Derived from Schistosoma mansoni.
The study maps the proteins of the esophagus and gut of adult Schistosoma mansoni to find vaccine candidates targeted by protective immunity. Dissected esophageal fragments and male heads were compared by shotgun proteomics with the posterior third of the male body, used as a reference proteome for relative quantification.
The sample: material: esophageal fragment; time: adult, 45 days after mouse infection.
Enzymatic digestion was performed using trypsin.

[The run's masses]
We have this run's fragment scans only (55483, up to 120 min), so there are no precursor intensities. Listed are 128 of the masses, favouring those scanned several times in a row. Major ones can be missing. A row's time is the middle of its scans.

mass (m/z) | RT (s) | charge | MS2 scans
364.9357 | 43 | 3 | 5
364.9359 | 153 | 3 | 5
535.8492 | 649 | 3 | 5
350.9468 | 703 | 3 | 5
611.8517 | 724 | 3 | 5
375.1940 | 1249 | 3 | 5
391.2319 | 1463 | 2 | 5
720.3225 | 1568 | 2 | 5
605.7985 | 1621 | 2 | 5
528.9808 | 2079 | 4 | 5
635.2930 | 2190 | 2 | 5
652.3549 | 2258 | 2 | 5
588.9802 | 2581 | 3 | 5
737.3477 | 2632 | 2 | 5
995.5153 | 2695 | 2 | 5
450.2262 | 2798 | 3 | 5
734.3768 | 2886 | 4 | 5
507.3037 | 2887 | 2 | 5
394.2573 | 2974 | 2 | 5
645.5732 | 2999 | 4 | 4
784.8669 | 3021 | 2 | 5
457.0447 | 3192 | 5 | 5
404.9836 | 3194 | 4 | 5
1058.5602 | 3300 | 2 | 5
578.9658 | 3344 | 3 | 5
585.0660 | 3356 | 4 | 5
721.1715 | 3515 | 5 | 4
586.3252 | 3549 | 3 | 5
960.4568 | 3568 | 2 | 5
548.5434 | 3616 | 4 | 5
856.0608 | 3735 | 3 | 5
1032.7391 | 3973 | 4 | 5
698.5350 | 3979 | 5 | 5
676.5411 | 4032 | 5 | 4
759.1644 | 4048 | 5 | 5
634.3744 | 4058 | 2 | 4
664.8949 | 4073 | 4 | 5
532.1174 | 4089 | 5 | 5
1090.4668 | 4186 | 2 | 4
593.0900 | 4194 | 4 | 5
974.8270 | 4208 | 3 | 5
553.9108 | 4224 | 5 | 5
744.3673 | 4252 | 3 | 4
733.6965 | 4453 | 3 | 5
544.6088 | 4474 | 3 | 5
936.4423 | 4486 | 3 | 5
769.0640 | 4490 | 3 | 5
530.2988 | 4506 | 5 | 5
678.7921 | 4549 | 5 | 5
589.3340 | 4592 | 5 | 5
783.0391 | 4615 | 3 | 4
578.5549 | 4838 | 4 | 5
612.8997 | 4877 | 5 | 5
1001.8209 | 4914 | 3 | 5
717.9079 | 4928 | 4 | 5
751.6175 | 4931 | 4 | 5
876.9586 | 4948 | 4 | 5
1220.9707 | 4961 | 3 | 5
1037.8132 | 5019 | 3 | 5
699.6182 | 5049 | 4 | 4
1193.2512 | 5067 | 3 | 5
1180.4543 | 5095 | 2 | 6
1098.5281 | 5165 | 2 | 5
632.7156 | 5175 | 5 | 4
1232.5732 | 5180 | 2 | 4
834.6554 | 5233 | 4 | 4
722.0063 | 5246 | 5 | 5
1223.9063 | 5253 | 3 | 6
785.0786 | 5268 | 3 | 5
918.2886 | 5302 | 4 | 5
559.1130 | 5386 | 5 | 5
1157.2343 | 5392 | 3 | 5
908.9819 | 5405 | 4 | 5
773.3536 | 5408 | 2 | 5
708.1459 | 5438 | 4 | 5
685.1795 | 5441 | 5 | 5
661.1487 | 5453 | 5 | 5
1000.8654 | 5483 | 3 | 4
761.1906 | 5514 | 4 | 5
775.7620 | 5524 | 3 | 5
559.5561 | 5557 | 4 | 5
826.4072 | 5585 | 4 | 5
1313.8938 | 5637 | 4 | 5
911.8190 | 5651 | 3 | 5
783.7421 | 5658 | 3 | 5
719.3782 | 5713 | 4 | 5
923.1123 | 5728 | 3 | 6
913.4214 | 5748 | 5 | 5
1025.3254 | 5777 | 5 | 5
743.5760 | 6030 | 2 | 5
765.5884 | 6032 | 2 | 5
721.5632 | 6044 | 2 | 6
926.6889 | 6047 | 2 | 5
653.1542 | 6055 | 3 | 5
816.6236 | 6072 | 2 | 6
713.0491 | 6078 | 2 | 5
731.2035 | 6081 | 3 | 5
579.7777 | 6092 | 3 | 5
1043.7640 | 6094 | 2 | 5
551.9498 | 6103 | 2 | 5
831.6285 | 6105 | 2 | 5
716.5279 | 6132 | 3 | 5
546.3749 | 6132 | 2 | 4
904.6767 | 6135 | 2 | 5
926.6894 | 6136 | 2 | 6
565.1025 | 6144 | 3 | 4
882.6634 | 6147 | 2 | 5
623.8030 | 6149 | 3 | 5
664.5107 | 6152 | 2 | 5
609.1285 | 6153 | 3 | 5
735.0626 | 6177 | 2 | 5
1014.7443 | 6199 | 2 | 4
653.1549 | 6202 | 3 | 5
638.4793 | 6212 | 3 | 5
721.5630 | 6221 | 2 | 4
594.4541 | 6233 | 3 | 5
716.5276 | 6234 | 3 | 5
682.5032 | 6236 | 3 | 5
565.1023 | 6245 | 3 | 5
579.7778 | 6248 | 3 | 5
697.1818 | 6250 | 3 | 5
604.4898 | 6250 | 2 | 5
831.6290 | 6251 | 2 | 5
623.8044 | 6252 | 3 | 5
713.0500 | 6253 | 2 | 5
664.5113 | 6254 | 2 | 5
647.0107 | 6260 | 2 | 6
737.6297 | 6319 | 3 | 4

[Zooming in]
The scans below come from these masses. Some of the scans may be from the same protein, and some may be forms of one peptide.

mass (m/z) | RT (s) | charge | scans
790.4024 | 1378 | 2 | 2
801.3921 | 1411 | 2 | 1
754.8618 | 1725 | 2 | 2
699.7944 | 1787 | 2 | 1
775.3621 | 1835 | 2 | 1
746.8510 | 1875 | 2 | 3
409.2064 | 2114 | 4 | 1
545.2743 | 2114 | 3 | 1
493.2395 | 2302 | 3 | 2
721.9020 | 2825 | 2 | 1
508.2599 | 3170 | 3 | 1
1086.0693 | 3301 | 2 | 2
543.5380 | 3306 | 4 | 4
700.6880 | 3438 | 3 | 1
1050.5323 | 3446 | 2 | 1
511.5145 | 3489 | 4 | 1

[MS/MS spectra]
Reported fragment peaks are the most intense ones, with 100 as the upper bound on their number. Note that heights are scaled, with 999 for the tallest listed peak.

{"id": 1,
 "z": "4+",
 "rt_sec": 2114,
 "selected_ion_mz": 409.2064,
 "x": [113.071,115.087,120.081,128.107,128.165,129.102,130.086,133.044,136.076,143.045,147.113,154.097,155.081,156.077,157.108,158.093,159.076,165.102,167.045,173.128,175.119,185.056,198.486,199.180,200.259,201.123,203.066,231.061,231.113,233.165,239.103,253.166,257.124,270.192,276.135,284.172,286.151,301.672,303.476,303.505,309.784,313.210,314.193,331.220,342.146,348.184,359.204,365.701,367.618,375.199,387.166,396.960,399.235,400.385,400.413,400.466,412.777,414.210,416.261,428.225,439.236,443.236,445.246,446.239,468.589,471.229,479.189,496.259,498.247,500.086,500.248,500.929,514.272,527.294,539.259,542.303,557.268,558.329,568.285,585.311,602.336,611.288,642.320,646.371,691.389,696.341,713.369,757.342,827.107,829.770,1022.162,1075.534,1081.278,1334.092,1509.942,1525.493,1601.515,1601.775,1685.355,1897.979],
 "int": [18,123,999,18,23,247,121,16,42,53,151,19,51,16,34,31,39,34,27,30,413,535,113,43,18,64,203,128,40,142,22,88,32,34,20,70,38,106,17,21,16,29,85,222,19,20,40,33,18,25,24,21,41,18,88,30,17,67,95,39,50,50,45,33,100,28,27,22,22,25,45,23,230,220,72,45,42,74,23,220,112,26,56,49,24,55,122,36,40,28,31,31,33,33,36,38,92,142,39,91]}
Suggested sequence: DDLREQFQAAERR
Chance of being right: 99%
Lower-ranked matches: none close
Protein: Paramyosin (A0A3Q0KIP4)
Fragment ions: imm. F (120.081); y1-H2O+ (157.108); y1-NH3+ (158.093); y1+ (175.119); a2+ (203.066); b2+ (231.061); internal LR (270.192); internal QF (276.135); internal RE (286.151); y5++ (301.672); y2-H2O+ (313.210); y2-NH3+ (314.193); y2+ (331.220); y6++ (365.701); internal LRE (399.235); internal REQ (414.210); internal AAER (428.225); y7++ (439.236); y3-NH3+ (443.236); y11+++ (468.589); b4+ (500.248); y4-NH3+ (514.272); internal LREQ (527.294); y5-NH3+ (585.311); y5+ (602.336); y6-NH3+ (713.369); b6+ (757.342)

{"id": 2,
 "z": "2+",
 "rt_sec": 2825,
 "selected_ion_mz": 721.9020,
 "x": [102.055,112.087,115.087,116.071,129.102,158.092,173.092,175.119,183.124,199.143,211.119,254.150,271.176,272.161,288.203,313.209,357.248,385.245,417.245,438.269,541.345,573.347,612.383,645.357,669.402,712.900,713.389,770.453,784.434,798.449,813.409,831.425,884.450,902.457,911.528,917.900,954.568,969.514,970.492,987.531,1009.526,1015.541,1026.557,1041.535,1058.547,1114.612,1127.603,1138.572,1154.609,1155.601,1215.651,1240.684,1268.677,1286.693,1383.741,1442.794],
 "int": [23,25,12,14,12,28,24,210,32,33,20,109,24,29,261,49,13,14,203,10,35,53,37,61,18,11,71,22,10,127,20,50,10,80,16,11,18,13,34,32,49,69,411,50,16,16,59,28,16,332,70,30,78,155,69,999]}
Suggested sequence: RATVLAGELDELR
Chance of being right: 99%
Lower-ranked matches: none close
Protein: Paramyosin (A0A3Q0KIP4)
Fragment ions: imm. E (102.055); imm. R-NH3 (112.087); y1-NH3+ (158.092); internal AT (173.092); y1+ (175.119); b2-NH3+ (211.119); internal ATV-H2O (254.150); y2-NH3+ (271.176); internal ATV (272.161); y2+ (288.203); internal ATVL (385.245); y3+ (417.245); b5+ (541.345); b6+ (612.383); y5+ (645.357); b7+ (669.402); prec-H2O++ (712.900); prec-NH3++ (713.389); a8+ (770.453); b8+ (798.449); y7-H2O+ (813.409); y7+ (831.425); y8-H2O+ (884.450); y8+ (902.457); b9+ (911.528); b10-NH3+ (1009.526); y9+ (1015.541); b10+ (1026.557); y10+ (1114.612); a11+ (1127.603); b11-NH3+ (1138.572); b11+ (1155.601); y11+ (1215.651); a12+ (1240.684); b12+ (1268.677); y12+ (1286.693); prec+ (1442.794)

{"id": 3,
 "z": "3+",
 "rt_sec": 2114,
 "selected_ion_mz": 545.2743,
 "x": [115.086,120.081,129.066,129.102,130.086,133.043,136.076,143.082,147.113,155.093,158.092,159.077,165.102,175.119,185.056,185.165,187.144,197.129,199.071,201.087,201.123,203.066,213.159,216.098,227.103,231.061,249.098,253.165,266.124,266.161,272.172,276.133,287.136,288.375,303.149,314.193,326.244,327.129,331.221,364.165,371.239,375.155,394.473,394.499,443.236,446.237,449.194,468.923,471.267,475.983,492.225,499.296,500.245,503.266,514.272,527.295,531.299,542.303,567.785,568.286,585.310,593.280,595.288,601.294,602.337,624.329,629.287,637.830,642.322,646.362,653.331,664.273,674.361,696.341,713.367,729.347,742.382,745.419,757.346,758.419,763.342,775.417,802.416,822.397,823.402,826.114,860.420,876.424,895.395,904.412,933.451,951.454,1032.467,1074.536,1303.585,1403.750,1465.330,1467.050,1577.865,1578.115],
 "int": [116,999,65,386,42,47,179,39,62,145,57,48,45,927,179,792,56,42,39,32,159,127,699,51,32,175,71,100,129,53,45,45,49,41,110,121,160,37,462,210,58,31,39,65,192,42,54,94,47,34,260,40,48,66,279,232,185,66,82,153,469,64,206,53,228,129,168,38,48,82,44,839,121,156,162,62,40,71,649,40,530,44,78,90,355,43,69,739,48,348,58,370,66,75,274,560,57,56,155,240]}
The same neutral mass as scan 1, in a different charge state and at about the same time. Recurring here: scan 1's b2+, b4+, b6+, y1+, y2+ and y5+.
Suggested sequence: DDLREQFQAAERR
Chance of being right: 99%
Lower-ranked matches: none close
Protein: Paramyosin (A0A3Q0KIP4)
Fragment ions: imm. F (120.081); y1-NH3+ (158.092); y1+ (175.119); a2+ (203.066); b2+ (231.061); y2-NH3+ (314.193); y2+ (331.221); y3-NH3+ (443.236); b4+ (500.245); y8++ (503.266); y4-NH3+ (514.272); internal LREQ (527.295); y4+ (531.299); y9++ (567.785); y5-NH3+ (585.310); a5+ (601.294); y5+ (602.337); b5+ (629.287); y6-NH3+ (713.367); a6+ (729.347); b6+ (757.346); a7+ (876.424); b7+ (904.412); b8+ (1032.467); b11+ (1303.585); y11+ (1403.750)

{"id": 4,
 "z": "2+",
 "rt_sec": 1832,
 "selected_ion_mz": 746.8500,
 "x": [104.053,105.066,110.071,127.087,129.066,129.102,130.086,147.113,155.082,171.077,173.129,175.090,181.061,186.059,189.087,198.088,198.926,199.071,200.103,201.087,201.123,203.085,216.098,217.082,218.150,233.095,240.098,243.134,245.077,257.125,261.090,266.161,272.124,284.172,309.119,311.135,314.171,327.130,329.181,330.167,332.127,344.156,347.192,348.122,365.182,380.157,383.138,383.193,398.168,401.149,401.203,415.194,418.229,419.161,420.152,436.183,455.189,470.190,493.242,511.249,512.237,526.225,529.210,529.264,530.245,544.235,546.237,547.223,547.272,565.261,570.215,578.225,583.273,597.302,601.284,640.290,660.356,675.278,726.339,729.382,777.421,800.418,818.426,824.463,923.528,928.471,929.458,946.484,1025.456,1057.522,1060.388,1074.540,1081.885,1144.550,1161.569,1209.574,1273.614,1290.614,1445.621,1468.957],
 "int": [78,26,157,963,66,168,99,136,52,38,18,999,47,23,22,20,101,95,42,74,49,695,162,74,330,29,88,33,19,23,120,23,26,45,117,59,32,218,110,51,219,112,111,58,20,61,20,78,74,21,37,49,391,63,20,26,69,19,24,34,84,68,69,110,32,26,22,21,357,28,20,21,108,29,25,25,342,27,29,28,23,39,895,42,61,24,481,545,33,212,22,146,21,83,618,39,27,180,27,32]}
Suggested sequence: AMESQQASLEAEAK
Chance of being right: 99%
Lower-ranked matches: none close
Protein: Paramyosin (A0A3Q0KIP4)
Fragment ions: imm. M (104.053); y1-H2O+ (129.102); y1-NH3+ (130.086); y1+ (147.113); a2+ (175.090); internal ES-CO (189.087); internal SQ-H2O (198.088); internal ES-H2O (199.071); internal QA (200.103); internal EA (201.087); y2-NH3+ (201.123); b2+ (203.085); internal SQ (216.098); internal ES (217.082); y2+ (218.150); internal ME-CO (233.095); internal LE (243.134); internal QQ (257.125); internal ME (261.090); internal AEA (272.124); internal LEA (314.171); y3-H2O+ (329.181); y3-NH3+ (330.167); b3+ (332.127); internal SQQ (344.156); y3+ (347.192); internal MES (348.122); b4-H2O+ (401.149); y4-NH3+ (401.203); internal SQQA (415.194); y4+ (418.229); b4+ (419.161); b5-H2O+ (529.210); y5-H2O+ (529.264); y5-NH3+ (530.245); b5+ (547.223); y5+ (547.272); y6+ (660.356); b6+ (675.278); y7-H2O+ (729.382); y8-H2O+ (800.418); y8+ (818.426); y9-H2O+ (928.471); y9-NH3+ (929.458); y9+ (946.484); y10-NH3+ (1057.522); y10+ (1074.540); y11-NH3+ (1144.550); y11+ (1161.569); y12+ (1290.614)

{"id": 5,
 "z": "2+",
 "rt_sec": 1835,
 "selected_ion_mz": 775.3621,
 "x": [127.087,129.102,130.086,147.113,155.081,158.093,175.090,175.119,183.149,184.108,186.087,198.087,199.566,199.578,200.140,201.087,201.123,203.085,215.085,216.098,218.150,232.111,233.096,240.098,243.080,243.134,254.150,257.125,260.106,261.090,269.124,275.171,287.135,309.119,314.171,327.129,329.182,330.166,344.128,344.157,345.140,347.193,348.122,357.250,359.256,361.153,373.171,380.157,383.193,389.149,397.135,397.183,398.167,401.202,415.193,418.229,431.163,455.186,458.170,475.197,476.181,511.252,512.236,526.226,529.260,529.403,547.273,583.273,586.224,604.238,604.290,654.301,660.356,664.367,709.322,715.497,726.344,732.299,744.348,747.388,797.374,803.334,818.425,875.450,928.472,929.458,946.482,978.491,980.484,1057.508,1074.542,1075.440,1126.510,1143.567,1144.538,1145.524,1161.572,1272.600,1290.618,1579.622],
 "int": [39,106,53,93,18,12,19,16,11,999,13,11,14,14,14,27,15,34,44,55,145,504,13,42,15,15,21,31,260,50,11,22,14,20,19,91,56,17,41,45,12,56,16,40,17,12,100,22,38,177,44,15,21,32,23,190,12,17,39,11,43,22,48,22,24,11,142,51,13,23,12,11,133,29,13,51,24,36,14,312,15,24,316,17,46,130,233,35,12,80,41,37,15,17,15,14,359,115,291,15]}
Relative to scan 4, the neutral mass is about 57.02 Da heavier. Shared peaks include scan 4's y4+, y5+, y6+, y8+, y9+, y10+, y11+ and y12+. Shifted by that mass: scan 4's b2+ to 260.106, b3+ to 389.149, b4+ to 476.181, b5+ to 604.238, b6+ to 732.299.
Suggested sequence: [+57.0215]-AMESQQASLEAEAK
Chance of being right: 70%
Lower-ranked matches: another sequence or form [30%]
Protein: Paramyosin (A0A3Q0KIP4), if the peptide is right
Fragment ions: y1-H2O+ (129.102); y1-NH3+ (130.086); y1+ (147.113); internal SQ-H2O (198.087); y2-H2O+ (200.140); internal EA (201.087); y2-NH3+ (201.123); internal SQ (216.098); y2+ (218.150); a2+ (232.111); internal ME-CO (233.096); internal ME-H2O (243.080); internal LE (243.134); internal QQ (257.125); b2+ (260.106); internal ME (261.090); internal QAS-H2O (269.124); internal QAS (287.135); internal LEA (314.171); internal ESQ-H2O (327.129); y3-H2O+ (329.182); y3-NH3+ (330.166); internal SQQ (344.157); internal ESQ (345.140); y3+ (347.193); internal MES (348.122); a3+ (361.153); b3+ (389.149); y4-NH3+ (401.202); internal SQQA (415.193); y4+ (418.229); b4-H2O+ (458.170); b4+ (476.181); y5-H2O+ (529.260); y5+ (547.273); b5-H2O+ (586.224); b5+ (604.238); y6+ (660.356); b6+ (732.299); y7+ (747.388); b7+ (803.334); y8+ (818.425); y9-H2O+ (928.472); y9-NH3+ (929.458); y9+ (946.482); y10-NH3+ (1057.508); y10+ (1074.542); y11-H2O+ (1143.567); y11-NH3+ (1144.538); y11+ (1161.572); y12-H2O+ (1272.600); y12+ (1290.618)

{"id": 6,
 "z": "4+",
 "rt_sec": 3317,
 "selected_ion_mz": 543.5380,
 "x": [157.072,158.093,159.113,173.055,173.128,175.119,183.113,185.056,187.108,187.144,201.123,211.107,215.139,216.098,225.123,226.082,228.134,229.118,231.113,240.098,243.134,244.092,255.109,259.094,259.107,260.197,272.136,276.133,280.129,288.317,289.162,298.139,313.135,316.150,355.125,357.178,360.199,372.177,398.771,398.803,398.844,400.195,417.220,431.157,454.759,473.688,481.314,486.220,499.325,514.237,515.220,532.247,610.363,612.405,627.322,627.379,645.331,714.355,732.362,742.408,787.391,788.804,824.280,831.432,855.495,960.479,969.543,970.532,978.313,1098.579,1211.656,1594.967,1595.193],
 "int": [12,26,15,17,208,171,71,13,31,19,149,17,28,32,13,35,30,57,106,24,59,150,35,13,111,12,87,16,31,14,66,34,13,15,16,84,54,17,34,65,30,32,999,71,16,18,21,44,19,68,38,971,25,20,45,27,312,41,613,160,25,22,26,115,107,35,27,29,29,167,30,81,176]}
Suggested sequence: KKLEQDINELEVSLDGANR
Chance of being right: 99%
Lower-ranked matches: none close
Protein: Paramyosin (A0A3Q0KIP4)
Fragment ions: y1-NH3+ (158.093); internal VS-CO (159.113); internal DG (173.055); internal SL-CO (173.128); y1+ (175.119); internal SL-H2O (183.113); internal VS (187.108); internal SL (201.123); internal LE-CO (215.139); internal QD-CO (216.098); internal LE-H2O (225.123); internal IN (228.134); internal DI (229.118); internal LE (243.134); internal QD (244.092); y2-NH3+ (272.136); y2+ (289.162); internal EVS-H2O (298.139); internal EVS (316.150); internal QDI (357.178); y3+ (360.199); internal ELE (372.177); y4-NH3+ (400.195); y4+ (417.220); b4-H2O+ (481.314); internal LEQD (486.220); b4+ (499.325); y5-H2O+ (514.237); y5-NH3+ (515.220); y5+ (532.247); y6-H2O+ (627.322); b5+ (627.379); y6+ (645.331); y7-H2O+ (714.355); y7+ (732.362); b6+ (742.408); y8+ (831.432); b7+ (855.495); y9+ (960.479); b8+ (969.543); b9+ (1098.579); b10+ (1211.656)

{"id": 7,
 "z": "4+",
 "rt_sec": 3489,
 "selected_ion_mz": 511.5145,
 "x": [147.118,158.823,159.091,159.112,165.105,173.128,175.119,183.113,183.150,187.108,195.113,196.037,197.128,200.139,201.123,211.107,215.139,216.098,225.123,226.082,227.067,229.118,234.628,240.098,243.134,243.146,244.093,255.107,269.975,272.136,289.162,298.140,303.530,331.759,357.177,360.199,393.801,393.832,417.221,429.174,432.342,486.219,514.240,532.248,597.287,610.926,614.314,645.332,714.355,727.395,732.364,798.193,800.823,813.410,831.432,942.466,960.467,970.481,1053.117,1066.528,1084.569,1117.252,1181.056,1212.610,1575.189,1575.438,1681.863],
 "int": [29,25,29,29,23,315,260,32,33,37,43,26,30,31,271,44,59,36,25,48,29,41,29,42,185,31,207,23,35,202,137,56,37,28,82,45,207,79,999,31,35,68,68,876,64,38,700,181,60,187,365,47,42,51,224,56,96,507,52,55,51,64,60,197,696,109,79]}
Compared with scan 6, the neutral mass is about 128.09 Da lighter. Recurring here: that scan's y2+, y3+, y4+, y5+, y6+, y7+, y8+ and y9+. Moved by the same mass: that scan's b6+ to 614.314 (b5+ here), b7+ to 727.395 (b6+ here), b9+ to 970.481 (b8+ here).
Suggested sequence: KLEQDINELEVSLDGANR
Chance of being right: 99%
Lower-ranked matches: none close
Protein: Paramyosin (A0A3Q0KIP4)
Fragment ions: internal VS-CO (159.112); internal SL-CO (173.128); y1+ (175.119); internal SL-H2O (183.113); internal VS (187.108); internal SL (201.123); internal LE-CO (215.139); internal QD-CO (216.098); internal LE-H2O (225.123); internal DI (229.118); internal LE (243.134); internal QD (244.093); y2-NH3+ (272.136); y2+ (289.162); internal QDI (357.177); y3+ (360.199); y4+ (417.221); internal LEQD (486.219); y5-H2O+ (514.240); y5+ (532.248); b5-NH3+ (597.287); b5+ (614.314); y6+ (645.332); y7-H2O+ (714.355); b6+ (727.395); y7+ (732.364); y8+ (831.432); y9-H2O+ (942.466); y9+ (960.467); b8+ (970.481); b10+ (1212.610)

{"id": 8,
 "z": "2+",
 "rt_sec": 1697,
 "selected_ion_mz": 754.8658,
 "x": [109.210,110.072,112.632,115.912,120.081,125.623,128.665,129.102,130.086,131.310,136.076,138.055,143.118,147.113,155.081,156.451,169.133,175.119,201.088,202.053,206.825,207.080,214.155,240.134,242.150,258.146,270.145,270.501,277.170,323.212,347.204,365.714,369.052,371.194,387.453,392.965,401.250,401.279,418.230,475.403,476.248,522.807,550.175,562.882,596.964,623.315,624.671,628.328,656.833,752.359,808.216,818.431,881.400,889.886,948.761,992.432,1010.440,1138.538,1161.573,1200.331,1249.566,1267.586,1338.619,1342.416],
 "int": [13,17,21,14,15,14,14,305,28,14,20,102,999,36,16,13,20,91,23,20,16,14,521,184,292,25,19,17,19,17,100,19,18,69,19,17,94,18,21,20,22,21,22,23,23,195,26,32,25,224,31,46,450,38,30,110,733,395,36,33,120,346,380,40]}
Suggested sequence: [+57.0215]-LAEKEEEFEATR
Chance of being right: 85%
Lower-ranked matches: another sequence or form [15%]
Protein: Paramyosin (A0A3Q0KIP4)
Fragment ions: imm. F (120.081); a1+ (143.118); y1+ (175.119); internal AE (201.088); a2+ (214.155); internal EK-H2O (240.134); b2+ (242.150); internal EK (258.146); y3+ (347.204); b3+ (371.194); y4+ (476.248); y5+ (623.315); b5+ (628.328); y6+ (752.359); y7+ (881.400); y8-H2O+ (992.432); y8+ (1010.440); y9+ (1138.538); y10-H2O+ (1249.566); y10+ (1267.586); y11+ (1338.619)

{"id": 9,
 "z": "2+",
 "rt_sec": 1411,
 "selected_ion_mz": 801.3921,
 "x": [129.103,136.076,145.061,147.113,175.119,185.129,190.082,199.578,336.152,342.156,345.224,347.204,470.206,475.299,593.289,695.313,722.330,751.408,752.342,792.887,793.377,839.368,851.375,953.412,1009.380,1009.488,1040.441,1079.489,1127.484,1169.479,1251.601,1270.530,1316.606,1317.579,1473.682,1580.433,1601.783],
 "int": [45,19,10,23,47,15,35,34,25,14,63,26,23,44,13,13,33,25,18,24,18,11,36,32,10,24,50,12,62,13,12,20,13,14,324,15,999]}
Suggested sequence: LAEKEEEFEATRK plus a sodium ion in place of a proton (+21.982 Da), site not determined
Chance of being right: 40%
Lower-ranked matches: another sequence or form [60%]
Protein: Paramyosin (A0A3Q0KIP4), if the peptide is right
Fragment ions: y1-H2O+ (129.103); y1+ (147.113); b2+ (185.129); b3+ (336.152); y4+ (475.299); b5+ (593.289); b6+ (722.330); y6+ (751.408); prec-NH3++ (792.887); b7+ (851.375); y8+ (1009.488); b9+ (1127.484); prec+ (1601.783)

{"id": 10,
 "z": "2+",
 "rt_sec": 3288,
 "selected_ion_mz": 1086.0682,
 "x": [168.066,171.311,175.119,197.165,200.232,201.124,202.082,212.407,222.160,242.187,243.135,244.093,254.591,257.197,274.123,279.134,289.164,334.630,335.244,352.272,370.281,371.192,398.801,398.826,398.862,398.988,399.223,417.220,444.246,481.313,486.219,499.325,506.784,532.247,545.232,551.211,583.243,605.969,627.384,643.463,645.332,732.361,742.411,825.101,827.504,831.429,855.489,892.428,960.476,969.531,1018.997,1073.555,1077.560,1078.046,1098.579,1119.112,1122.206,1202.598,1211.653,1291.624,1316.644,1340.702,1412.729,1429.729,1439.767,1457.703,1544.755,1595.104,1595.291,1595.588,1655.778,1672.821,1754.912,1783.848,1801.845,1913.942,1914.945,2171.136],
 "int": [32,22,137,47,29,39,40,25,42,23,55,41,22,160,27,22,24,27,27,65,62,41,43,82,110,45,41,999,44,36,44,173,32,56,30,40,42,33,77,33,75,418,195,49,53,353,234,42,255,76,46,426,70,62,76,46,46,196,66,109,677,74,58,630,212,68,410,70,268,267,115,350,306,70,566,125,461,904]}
The same neutral mass as scan 6, at another charge and at about the same time. Shared peaks include that scan's y1+, y2+, y4+, y5+, y6+, y7+, y8+ and y9+.
Suggested sequence: KKLEQDINELEVSLDGANR
Chance of being right: 99%
Lower-ranked matches: none close
Protein: Paramyosin (A0A3Q0KIP4)
Fragment ions: y1+ (175.119); internal SL (201.124); internal KL (242.187); internal LE (243.135); internal QD (244.093); b2+ (257.197); y2+ (289.164); b3-H2O+ (352.272); b3+ (370.281); internal LEQ (371.192); y4+ (417.220); b4-H2O+ (481.313); internal LEQD (486.219); b4+ (499.325); y5+ (532.247); b5+ (627.384); y6+ (645.332); y7+ (732.361); b6+ (742.411); a7+ (827.504); y8+ (831.429); b7+ (855.489); y16-H2O++ (892.428); y9+ (960.476); b8+ (969.531); y10+ (1073.555); prec-NH3++ (1077.560); b9+ (1098.579); y11+ (1202.598); b10+ (1211.653); y12+ (1316.644); b11+ (1340.702); y13+ (1429.729); b12+ (1439.767); y14+ (1544.755); y15-NH3+ (1655.778); y15+ (1672.821); b15+ (1754.912); y16-H2O+ (1783.848); y16+ (1801.845); y17+ (1914.945); prec+ (2171.136)

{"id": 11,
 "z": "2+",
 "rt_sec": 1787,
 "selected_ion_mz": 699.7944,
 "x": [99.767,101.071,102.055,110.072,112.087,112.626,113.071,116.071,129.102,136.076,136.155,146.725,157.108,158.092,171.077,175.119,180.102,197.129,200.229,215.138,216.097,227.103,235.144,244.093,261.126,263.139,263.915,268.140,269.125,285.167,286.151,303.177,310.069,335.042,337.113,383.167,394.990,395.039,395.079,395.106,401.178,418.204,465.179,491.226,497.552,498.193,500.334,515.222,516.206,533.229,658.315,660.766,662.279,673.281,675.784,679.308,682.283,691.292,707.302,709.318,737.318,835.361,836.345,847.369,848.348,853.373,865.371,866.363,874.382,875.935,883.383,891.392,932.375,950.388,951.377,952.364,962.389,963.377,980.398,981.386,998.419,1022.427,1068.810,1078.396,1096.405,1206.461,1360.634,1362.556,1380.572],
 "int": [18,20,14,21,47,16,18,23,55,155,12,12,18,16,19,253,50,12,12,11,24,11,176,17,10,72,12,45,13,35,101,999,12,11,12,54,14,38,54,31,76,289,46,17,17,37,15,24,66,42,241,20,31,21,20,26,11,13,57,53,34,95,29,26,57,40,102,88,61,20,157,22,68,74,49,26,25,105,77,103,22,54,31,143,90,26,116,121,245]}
Suggested sequence: ELQSQLEDDQR with a calcium ion in place of two protons (+37.947 Da) (unlocalised)
Chance of being right: 90%
Lower-ranked matches: none close
Protein: Paramyosin (A0A3Q0KIP4)
Fragment ions: imm. Q (101.071); imm. E (102.055); imm. R-NH3 (112.087); y1-H2O+ (157.108); y1-NH3+ (158.092); y1+ (175.119); internal QS (216.097); internal DQ (244.093); y2-H2O+ (285.167); y2-NH3+ (286.151); y2+ (303.177); y3-NH3+ (401.178); y3+ (418.204); y4-H2O+ (515.222); y4-NH3+ (516.206); y4+ (533.229); y5+ (662.279); prec-NH3++ (691.292); a6+ (709.318); b6+ (737.318); b7-H2O+ (848.348); b7+ (866.363); b8-H2O+ (963.377); b8+ (981.386); b9-H2O+ (1078.396); b9+ (1096.405); b10-H2O+ (1206.461)

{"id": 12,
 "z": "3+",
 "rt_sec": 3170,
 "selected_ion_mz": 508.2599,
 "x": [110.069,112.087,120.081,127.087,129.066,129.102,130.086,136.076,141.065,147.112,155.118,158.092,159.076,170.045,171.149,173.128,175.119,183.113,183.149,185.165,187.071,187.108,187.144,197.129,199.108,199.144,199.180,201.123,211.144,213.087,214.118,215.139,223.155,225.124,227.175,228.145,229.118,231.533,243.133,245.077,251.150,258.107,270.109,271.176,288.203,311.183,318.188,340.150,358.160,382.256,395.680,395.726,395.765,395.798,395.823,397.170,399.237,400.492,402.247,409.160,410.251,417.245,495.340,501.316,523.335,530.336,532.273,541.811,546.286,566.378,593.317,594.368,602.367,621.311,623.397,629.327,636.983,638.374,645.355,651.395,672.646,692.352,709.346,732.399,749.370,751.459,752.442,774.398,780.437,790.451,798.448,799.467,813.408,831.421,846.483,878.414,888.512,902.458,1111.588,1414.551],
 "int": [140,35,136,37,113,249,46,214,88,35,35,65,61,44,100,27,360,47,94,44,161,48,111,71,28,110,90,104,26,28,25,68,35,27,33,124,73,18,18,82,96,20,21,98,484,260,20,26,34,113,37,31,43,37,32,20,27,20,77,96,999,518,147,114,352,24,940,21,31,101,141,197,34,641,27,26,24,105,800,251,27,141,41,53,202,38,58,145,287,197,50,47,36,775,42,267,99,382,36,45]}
Against scan 2, this peptide measures about 79.97 Da heavier. The peaks in common include scan 2's y1+, y2+, y3+, y5+, y7+ and y8+. Shifted by that mass: scan 2's b5+ to 621.311, b6+ to 692.352, b7+ to 749.370, b8+ to 878.414.
Suggested sequence: RAT[+79.9663]VLAGELDELR
Chance of being right: 99%
Lower-ranked matches: none close
Protein: Paramyosin (A0A3Q0KIP4)
Fragment ions: imm. R-NH3 (112.087); internal AG (129.066); y1-NH3+ (158.092); internal GE-CO (159.076); y1+ (175.119); internal GE (187.071); internal LD-CO (201.123); internal EL-CO (215.139); internal EL-H2O (225.124); b2+ (228.145); internal LD (229.118); internal EL (243.133); internal DE (245.077); internal AGE (258.107); y2-NH3+ (271.176); y2+ (288.203); b3-H3PO4+ (311.183); internal ELD-H2O (340.150); internal ELD (358.160); y3-H2O+ (399.237); b3+ (409.160); b4-H3PO4+ (410.251); y3+ (417.245); b5-H3PO4+ (523.335); y4+ (532.273); a5+ (593.317); b6-H3PO4+ (594.368); b5+ (621.311); y5+ (645.355); b7-H3PO4+ (651.395); b6+ (692.352); b7+ (749.370); y6+ (774.398); b8-H3PO4+ (780.437); y7-H2O+ (813.408); y7+ (831.421); b8+ (878.414); y8+ (902.458)

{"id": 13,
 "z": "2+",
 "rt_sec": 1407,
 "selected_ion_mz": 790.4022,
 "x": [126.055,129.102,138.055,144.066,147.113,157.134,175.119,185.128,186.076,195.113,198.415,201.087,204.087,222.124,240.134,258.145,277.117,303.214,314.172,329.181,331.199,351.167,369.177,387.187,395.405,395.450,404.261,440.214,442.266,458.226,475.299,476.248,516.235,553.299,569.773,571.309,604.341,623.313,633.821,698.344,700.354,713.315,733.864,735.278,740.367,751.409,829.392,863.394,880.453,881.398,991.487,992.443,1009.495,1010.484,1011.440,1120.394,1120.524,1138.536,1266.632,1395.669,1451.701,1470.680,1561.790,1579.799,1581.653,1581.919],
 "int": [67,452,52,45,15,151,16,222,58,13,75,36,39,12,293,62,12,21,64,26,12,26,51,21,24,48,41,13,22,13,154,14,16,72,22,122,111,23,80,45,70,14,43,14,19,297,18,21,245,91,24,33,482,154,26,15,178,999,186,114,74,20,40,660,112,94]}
Suggested sequence: LAEKEEEFEATRK
Chance of being right: 99%
Lower-ranked matches: none close
Protein: Paramyosin (A0A3Q0KIP4)
Fragment ions: y1-H2O+ (129.102); y1+ (147.113); a2+ (157.134); b2+ (185.128); internal AE (201.087); internal EK-H2O (240.134); internal EK (258.145); internal EF (277.117); y2+ (303.214); b3+ (314.172); internal AEK (329.181); internal EKE-H2O (369.177); internal EKE (387.187); y3+ (404.261); b4+ (442.266); internal AEKE (458.226); y4+ (475.299); b5-H2O+ (553.299); y9++ (569.773); b5+ (571.309); y5+ (604.341); y10++ (633.821); y11++ (698.344); b6+ (700.354); y12++ (733.864); y6+ (751.409); b7+ (829.392); y7+ (880.453); y8-H2O+ (991.487); y8+ (1009.495); y9-H2O+ (1120.524); y9+ (1138.536); y10+ (1266.632); y11+ (1395.669); prec+ (1579.799)

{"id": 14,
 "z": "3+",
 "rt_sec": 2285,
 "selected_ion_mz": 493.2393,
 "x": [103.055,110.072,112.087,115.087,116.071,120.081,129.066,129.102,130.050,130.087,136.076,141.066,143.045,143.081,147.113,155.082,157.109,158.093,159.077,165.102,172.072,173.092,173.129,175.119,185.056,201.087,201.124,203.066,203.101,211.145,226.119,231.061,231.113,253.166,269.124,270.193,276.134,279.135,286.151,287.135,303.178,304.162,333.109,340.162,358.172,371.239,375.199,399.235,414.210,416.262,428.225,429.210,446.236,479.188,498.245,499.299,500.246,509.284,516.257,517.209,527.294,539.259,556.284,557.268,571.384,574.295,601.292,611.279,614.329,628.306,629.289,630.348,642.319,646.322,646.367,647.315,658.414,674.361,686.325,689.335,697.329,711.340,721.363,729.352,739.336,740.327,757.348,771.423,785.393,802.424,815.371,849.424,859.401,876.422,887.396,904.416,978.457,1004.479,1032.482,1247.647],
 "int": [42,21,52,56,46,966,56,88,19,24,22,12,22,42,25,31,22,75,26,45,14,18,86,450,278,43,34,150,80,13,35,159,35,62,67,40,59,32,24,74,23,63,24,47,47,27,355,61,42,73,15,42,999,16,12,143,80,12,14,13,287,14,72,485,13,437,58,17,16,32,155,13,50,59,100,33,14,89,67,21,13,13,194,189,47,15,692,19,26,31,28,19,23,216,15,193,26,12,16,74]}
Compared with scan 1, the neutral mass is about 156.10 Da lighter. The peaks in common include scan 1's b2+, b4+, b6+ and y1+. Moved by the same mass: that scan's y5+ to 446.236 (y4+ here).
Suggested sequence: DDLREQFQAAER
Chance of being right: 99%
Lower-ranked matches: none close
Protein: Paramyosin (A0A3Q0KIP4)
Fragment ions: imm. R-NH3 (112.087); internal AA-CO (115.087); imm. F (120.081); internal AA (143.081); y1-H2O+ (157.109); y1-NH3+ (158.093); internal AE-CO (173.092); y1+ (175.119); internal AE (201.087); a2+ (203.066); b2+ (231.061); internal LR (270.193); internal QF (276.134); y5-NH3++ (279.135); y2-H2O+ (286.151); y2-NH3+ (287.135); y2+ (304.162); y3-NH3+ (358.172); y3+ (375.199); internal LRE (399.235); internal REQ (414.210); y4-H2O+ (428.225); y4-NH3+ (429.210); y4+ (446.236); b4+ (500.246); internal LREQ (527.294); y5-H2O+ (556.284); y5-NH3+ (557.268); y5+ (574.295); a5+ (601.292); b5-H2O+ (611.279); b5+ (629.289); y6+ (721.363); a6+ (729.352); b6-H2O+ (739.336); b6-NH3+ (740.327); b6+ (757.348); y7+ (849.424); a7+ (876.422); b7-NH3+ (887.396); b7+ (904.416); y8+ (978.457); a8+ (1004.479); b8+ (1032.482); y10+ (1247.647)

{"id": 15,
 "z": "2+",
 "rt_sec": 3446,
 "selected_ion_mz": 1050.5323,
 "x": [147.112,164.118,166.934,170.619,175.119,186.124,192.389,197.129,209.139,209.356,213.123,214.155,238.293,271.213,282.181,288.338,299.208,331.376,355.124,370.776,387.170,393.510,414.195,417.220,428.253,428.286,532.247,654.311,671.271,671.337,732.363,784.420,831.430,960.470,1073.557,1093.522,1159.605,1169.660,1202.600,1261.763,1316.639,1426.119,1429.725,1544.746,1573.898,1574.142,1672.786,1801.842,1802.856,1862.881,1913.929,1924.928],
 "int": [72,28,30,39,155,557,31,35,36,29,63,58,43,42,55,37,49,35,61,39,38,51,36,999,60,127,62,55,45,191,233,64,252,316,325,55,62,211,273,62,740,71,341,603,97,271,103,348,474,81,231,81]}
Relative to scan 7, this peptide measures about 57.02 Da heavier. The peaks in common include scan 7's y1+, y4+, y5+, y7+, y8+ and y9+. Shifted by that mass: scan 7's b5+ to 671.337, b6+ to 784.420.
Suggested sequence: [+57.0215]-KLEQDINELEVSLDGANR
Chance of being right: 90%
Lower-ranked matches: none close
Protein: Paramyosin (A0A3Q0KIP4)
Fragment ions: y1+ (175.119); b1+ (186.124); a2+ (271.213); b2-NH3+ (282.181); b2+ (299.208); y4+ (417.220); b3+ (428.253); y5+ (532.247); b5-NH3+ (654.311); b5+ (671.337); y7+ (732.363); b6+ (784.420); y8+ (831.430); y9+ (960.470); y10+ (1073.557); y11+ (1202.600); y12+ (1316.639); y13+ (1429.725); y14+ (1544.746); y16+ (1801.842); y16+ isotope (1802.856)

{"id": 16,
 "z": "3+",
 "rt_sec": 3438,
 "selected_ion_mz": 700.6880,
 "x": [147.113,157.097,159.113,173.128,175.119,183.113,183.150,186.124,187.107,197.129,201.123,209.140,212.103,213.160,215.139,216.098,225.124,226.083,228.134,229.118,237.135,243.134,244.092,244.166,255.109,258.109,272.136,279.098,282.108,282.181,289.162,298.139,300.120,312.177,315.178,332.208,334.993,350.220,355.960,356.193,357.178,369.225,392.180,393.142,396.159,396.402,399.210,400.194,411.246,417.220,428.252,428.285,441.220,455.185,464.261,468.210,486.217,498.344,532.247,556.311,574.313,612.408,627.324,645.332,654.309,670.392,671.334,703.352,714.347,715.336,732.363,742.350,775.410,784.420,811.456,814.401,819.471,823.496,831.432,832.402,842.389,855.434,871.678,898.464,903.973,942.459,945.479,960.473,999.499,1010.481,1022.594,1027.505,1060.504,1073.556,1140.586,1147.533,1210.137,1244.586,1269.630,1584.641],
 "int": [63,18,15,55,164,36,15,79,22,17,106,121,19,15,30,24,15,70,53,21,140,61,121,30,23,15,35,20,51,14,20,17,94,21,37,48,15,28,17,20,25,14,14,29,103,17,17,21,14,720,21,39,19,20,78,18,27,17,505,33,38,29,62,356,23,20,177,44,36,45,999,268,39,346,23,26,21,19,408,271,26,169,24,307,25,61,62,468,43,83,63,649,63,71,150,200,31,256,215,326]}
Same neutral mass as scan 15, in a different charge state and at about the same time. Recurring here: scan 15's b6+, y1+, y4+, y5+, y7+, y8+, y9+ and y10+.
Suggested sequence: [+57.0215]-KLEQDINELEVSLDGANR
Chance of being right: 65%
Lower-ranked matches: K[+57.0215]LEQDINELEVSLDGANR [20%]
The doubt is over which residue is modified.
Protein: Paramyosin (A0A3Q0KIP4)
Fragment ions under the best match: internal VS-CO (159.113); internal SL-CO (173.128); y1+ (175.119); internal SL-H2O (183.113); b1+ (186.124); internal VS (187.107); internal SL (201.123); internal LE-CO (215.139); internal QD-CO (216.098); internal LE-H2O (225.124); internal IN (228.134); internal DI (229.118); internal LE (243.134); internal QD (244.092); internal EQ (258.109); y2-NH3+ (272.136); b2-NH3+ (282.181); y2+ (289.162); internal QDI (357.178); y4-H2O+ (399.210); y4-NH3+ (400.194); y4+ (417.220); b3+ (428.252); b7-NH3++ (441.220); internal LEQD (486.217); y5+ (532.247); b4+ (556.311); y6-H2O+ (627.324); y6+ (645.332); b5-NH3+ (654.309); b5+ (671.334); y7-H2O+ (714.347); y7-NH3+ (715.336); y7+ (732.363); b6+ (784.420); y8-NH3+ (814.401); y8+ (831.432); b7+ (898.464); y9-H2O+ (942.459); y9+ (960.473); b8-NH3+ (1010.481); b8+ (1027.505); y10+ (1073.556); b9+ (1140.586); b10+ (1269.630)

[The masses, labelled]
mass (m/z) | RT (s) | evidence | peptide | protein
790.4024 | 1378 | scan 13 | LAEKEEEFEATRK | Paramyosin (A0A3Q0KIP4)
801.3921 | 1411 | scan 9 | LAEKEEEFEATRK plus a sodium ion in place of a proton (+21.982 Da), site not determined (only a guess) | Paramyosin (A0A3Q0KIP4), if the peptide is right
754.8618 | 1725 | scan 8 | [+57.0215]-LAEKEEEFEATR | Paramyosin (A0A3Q0KIP4)
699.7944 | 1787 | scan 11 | ELQSQLEDDQR with a calcium ion in place of two protons (+37.947 Da); the site is not settled | Paramyosin (A0A3Q0KIP4)
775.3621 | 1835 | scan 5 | [+57.0215]-AMESQQASLEAEAK (uncertain) | Paramyosin (A0A3Q0KIP4), if the peptide is right
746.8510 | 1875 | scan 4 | AMESQQASLEAEAK | Paramyosin (A0A3Q0KIP4)
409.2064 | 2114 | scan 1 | DDLREQFQAAERR | Paramyosin (A0A3Q0KIP4)
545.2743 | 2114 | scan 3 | DDLREQFQAAERR | Paramyosin (A0A3Q0KIP4)
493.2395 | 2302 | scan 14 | DDLREQFQAAER | Paramyosin (A0A3Q0KIP4)
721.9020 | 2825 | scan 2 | RATVLAGELDELR | Paramyosin (A0A3Q0KIP4)
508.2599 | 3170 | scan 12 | RAT[+79.9663]VLAGELDELR | Paramyosin (A0A3Q0KIP4)
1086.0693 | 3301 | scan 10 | KKLEQDINELEVSLDGANR | Paramyosin (A0A3Q0KIP4)
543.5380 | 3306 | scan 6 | KKLEQDINELEVSLDGANR | Paramyosin (A0A3Q0KIP4)
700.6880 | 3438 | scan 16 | [+57.0215]-KLEQDINELEVSLDGANR (site uncertain) | Paramyosin (A0A3Q0KIP4)
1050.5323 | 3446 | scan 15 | [+57.0215]-KLEQDINELEVSLDGANR | Paramyosin (A0A3Q0KIP4)
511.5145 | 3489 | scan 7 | KLEQDINELEVSLDGANR | Paramyosin (A0A3Q0KIP4)

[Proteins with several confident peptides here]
- Scans 1, 2, 3, 4, 6, 7, 8, 10, 11, 12, 13, 14, 15 and 16: 9 peptides of Paramyosin (A0A3Q0KIP4). These scans cover residues 1562-1574, 1579-1592, 1602-1620, 1638-1648 and 1651-1675 of its 1946 residues. Scans 5 and 9 may belong here too.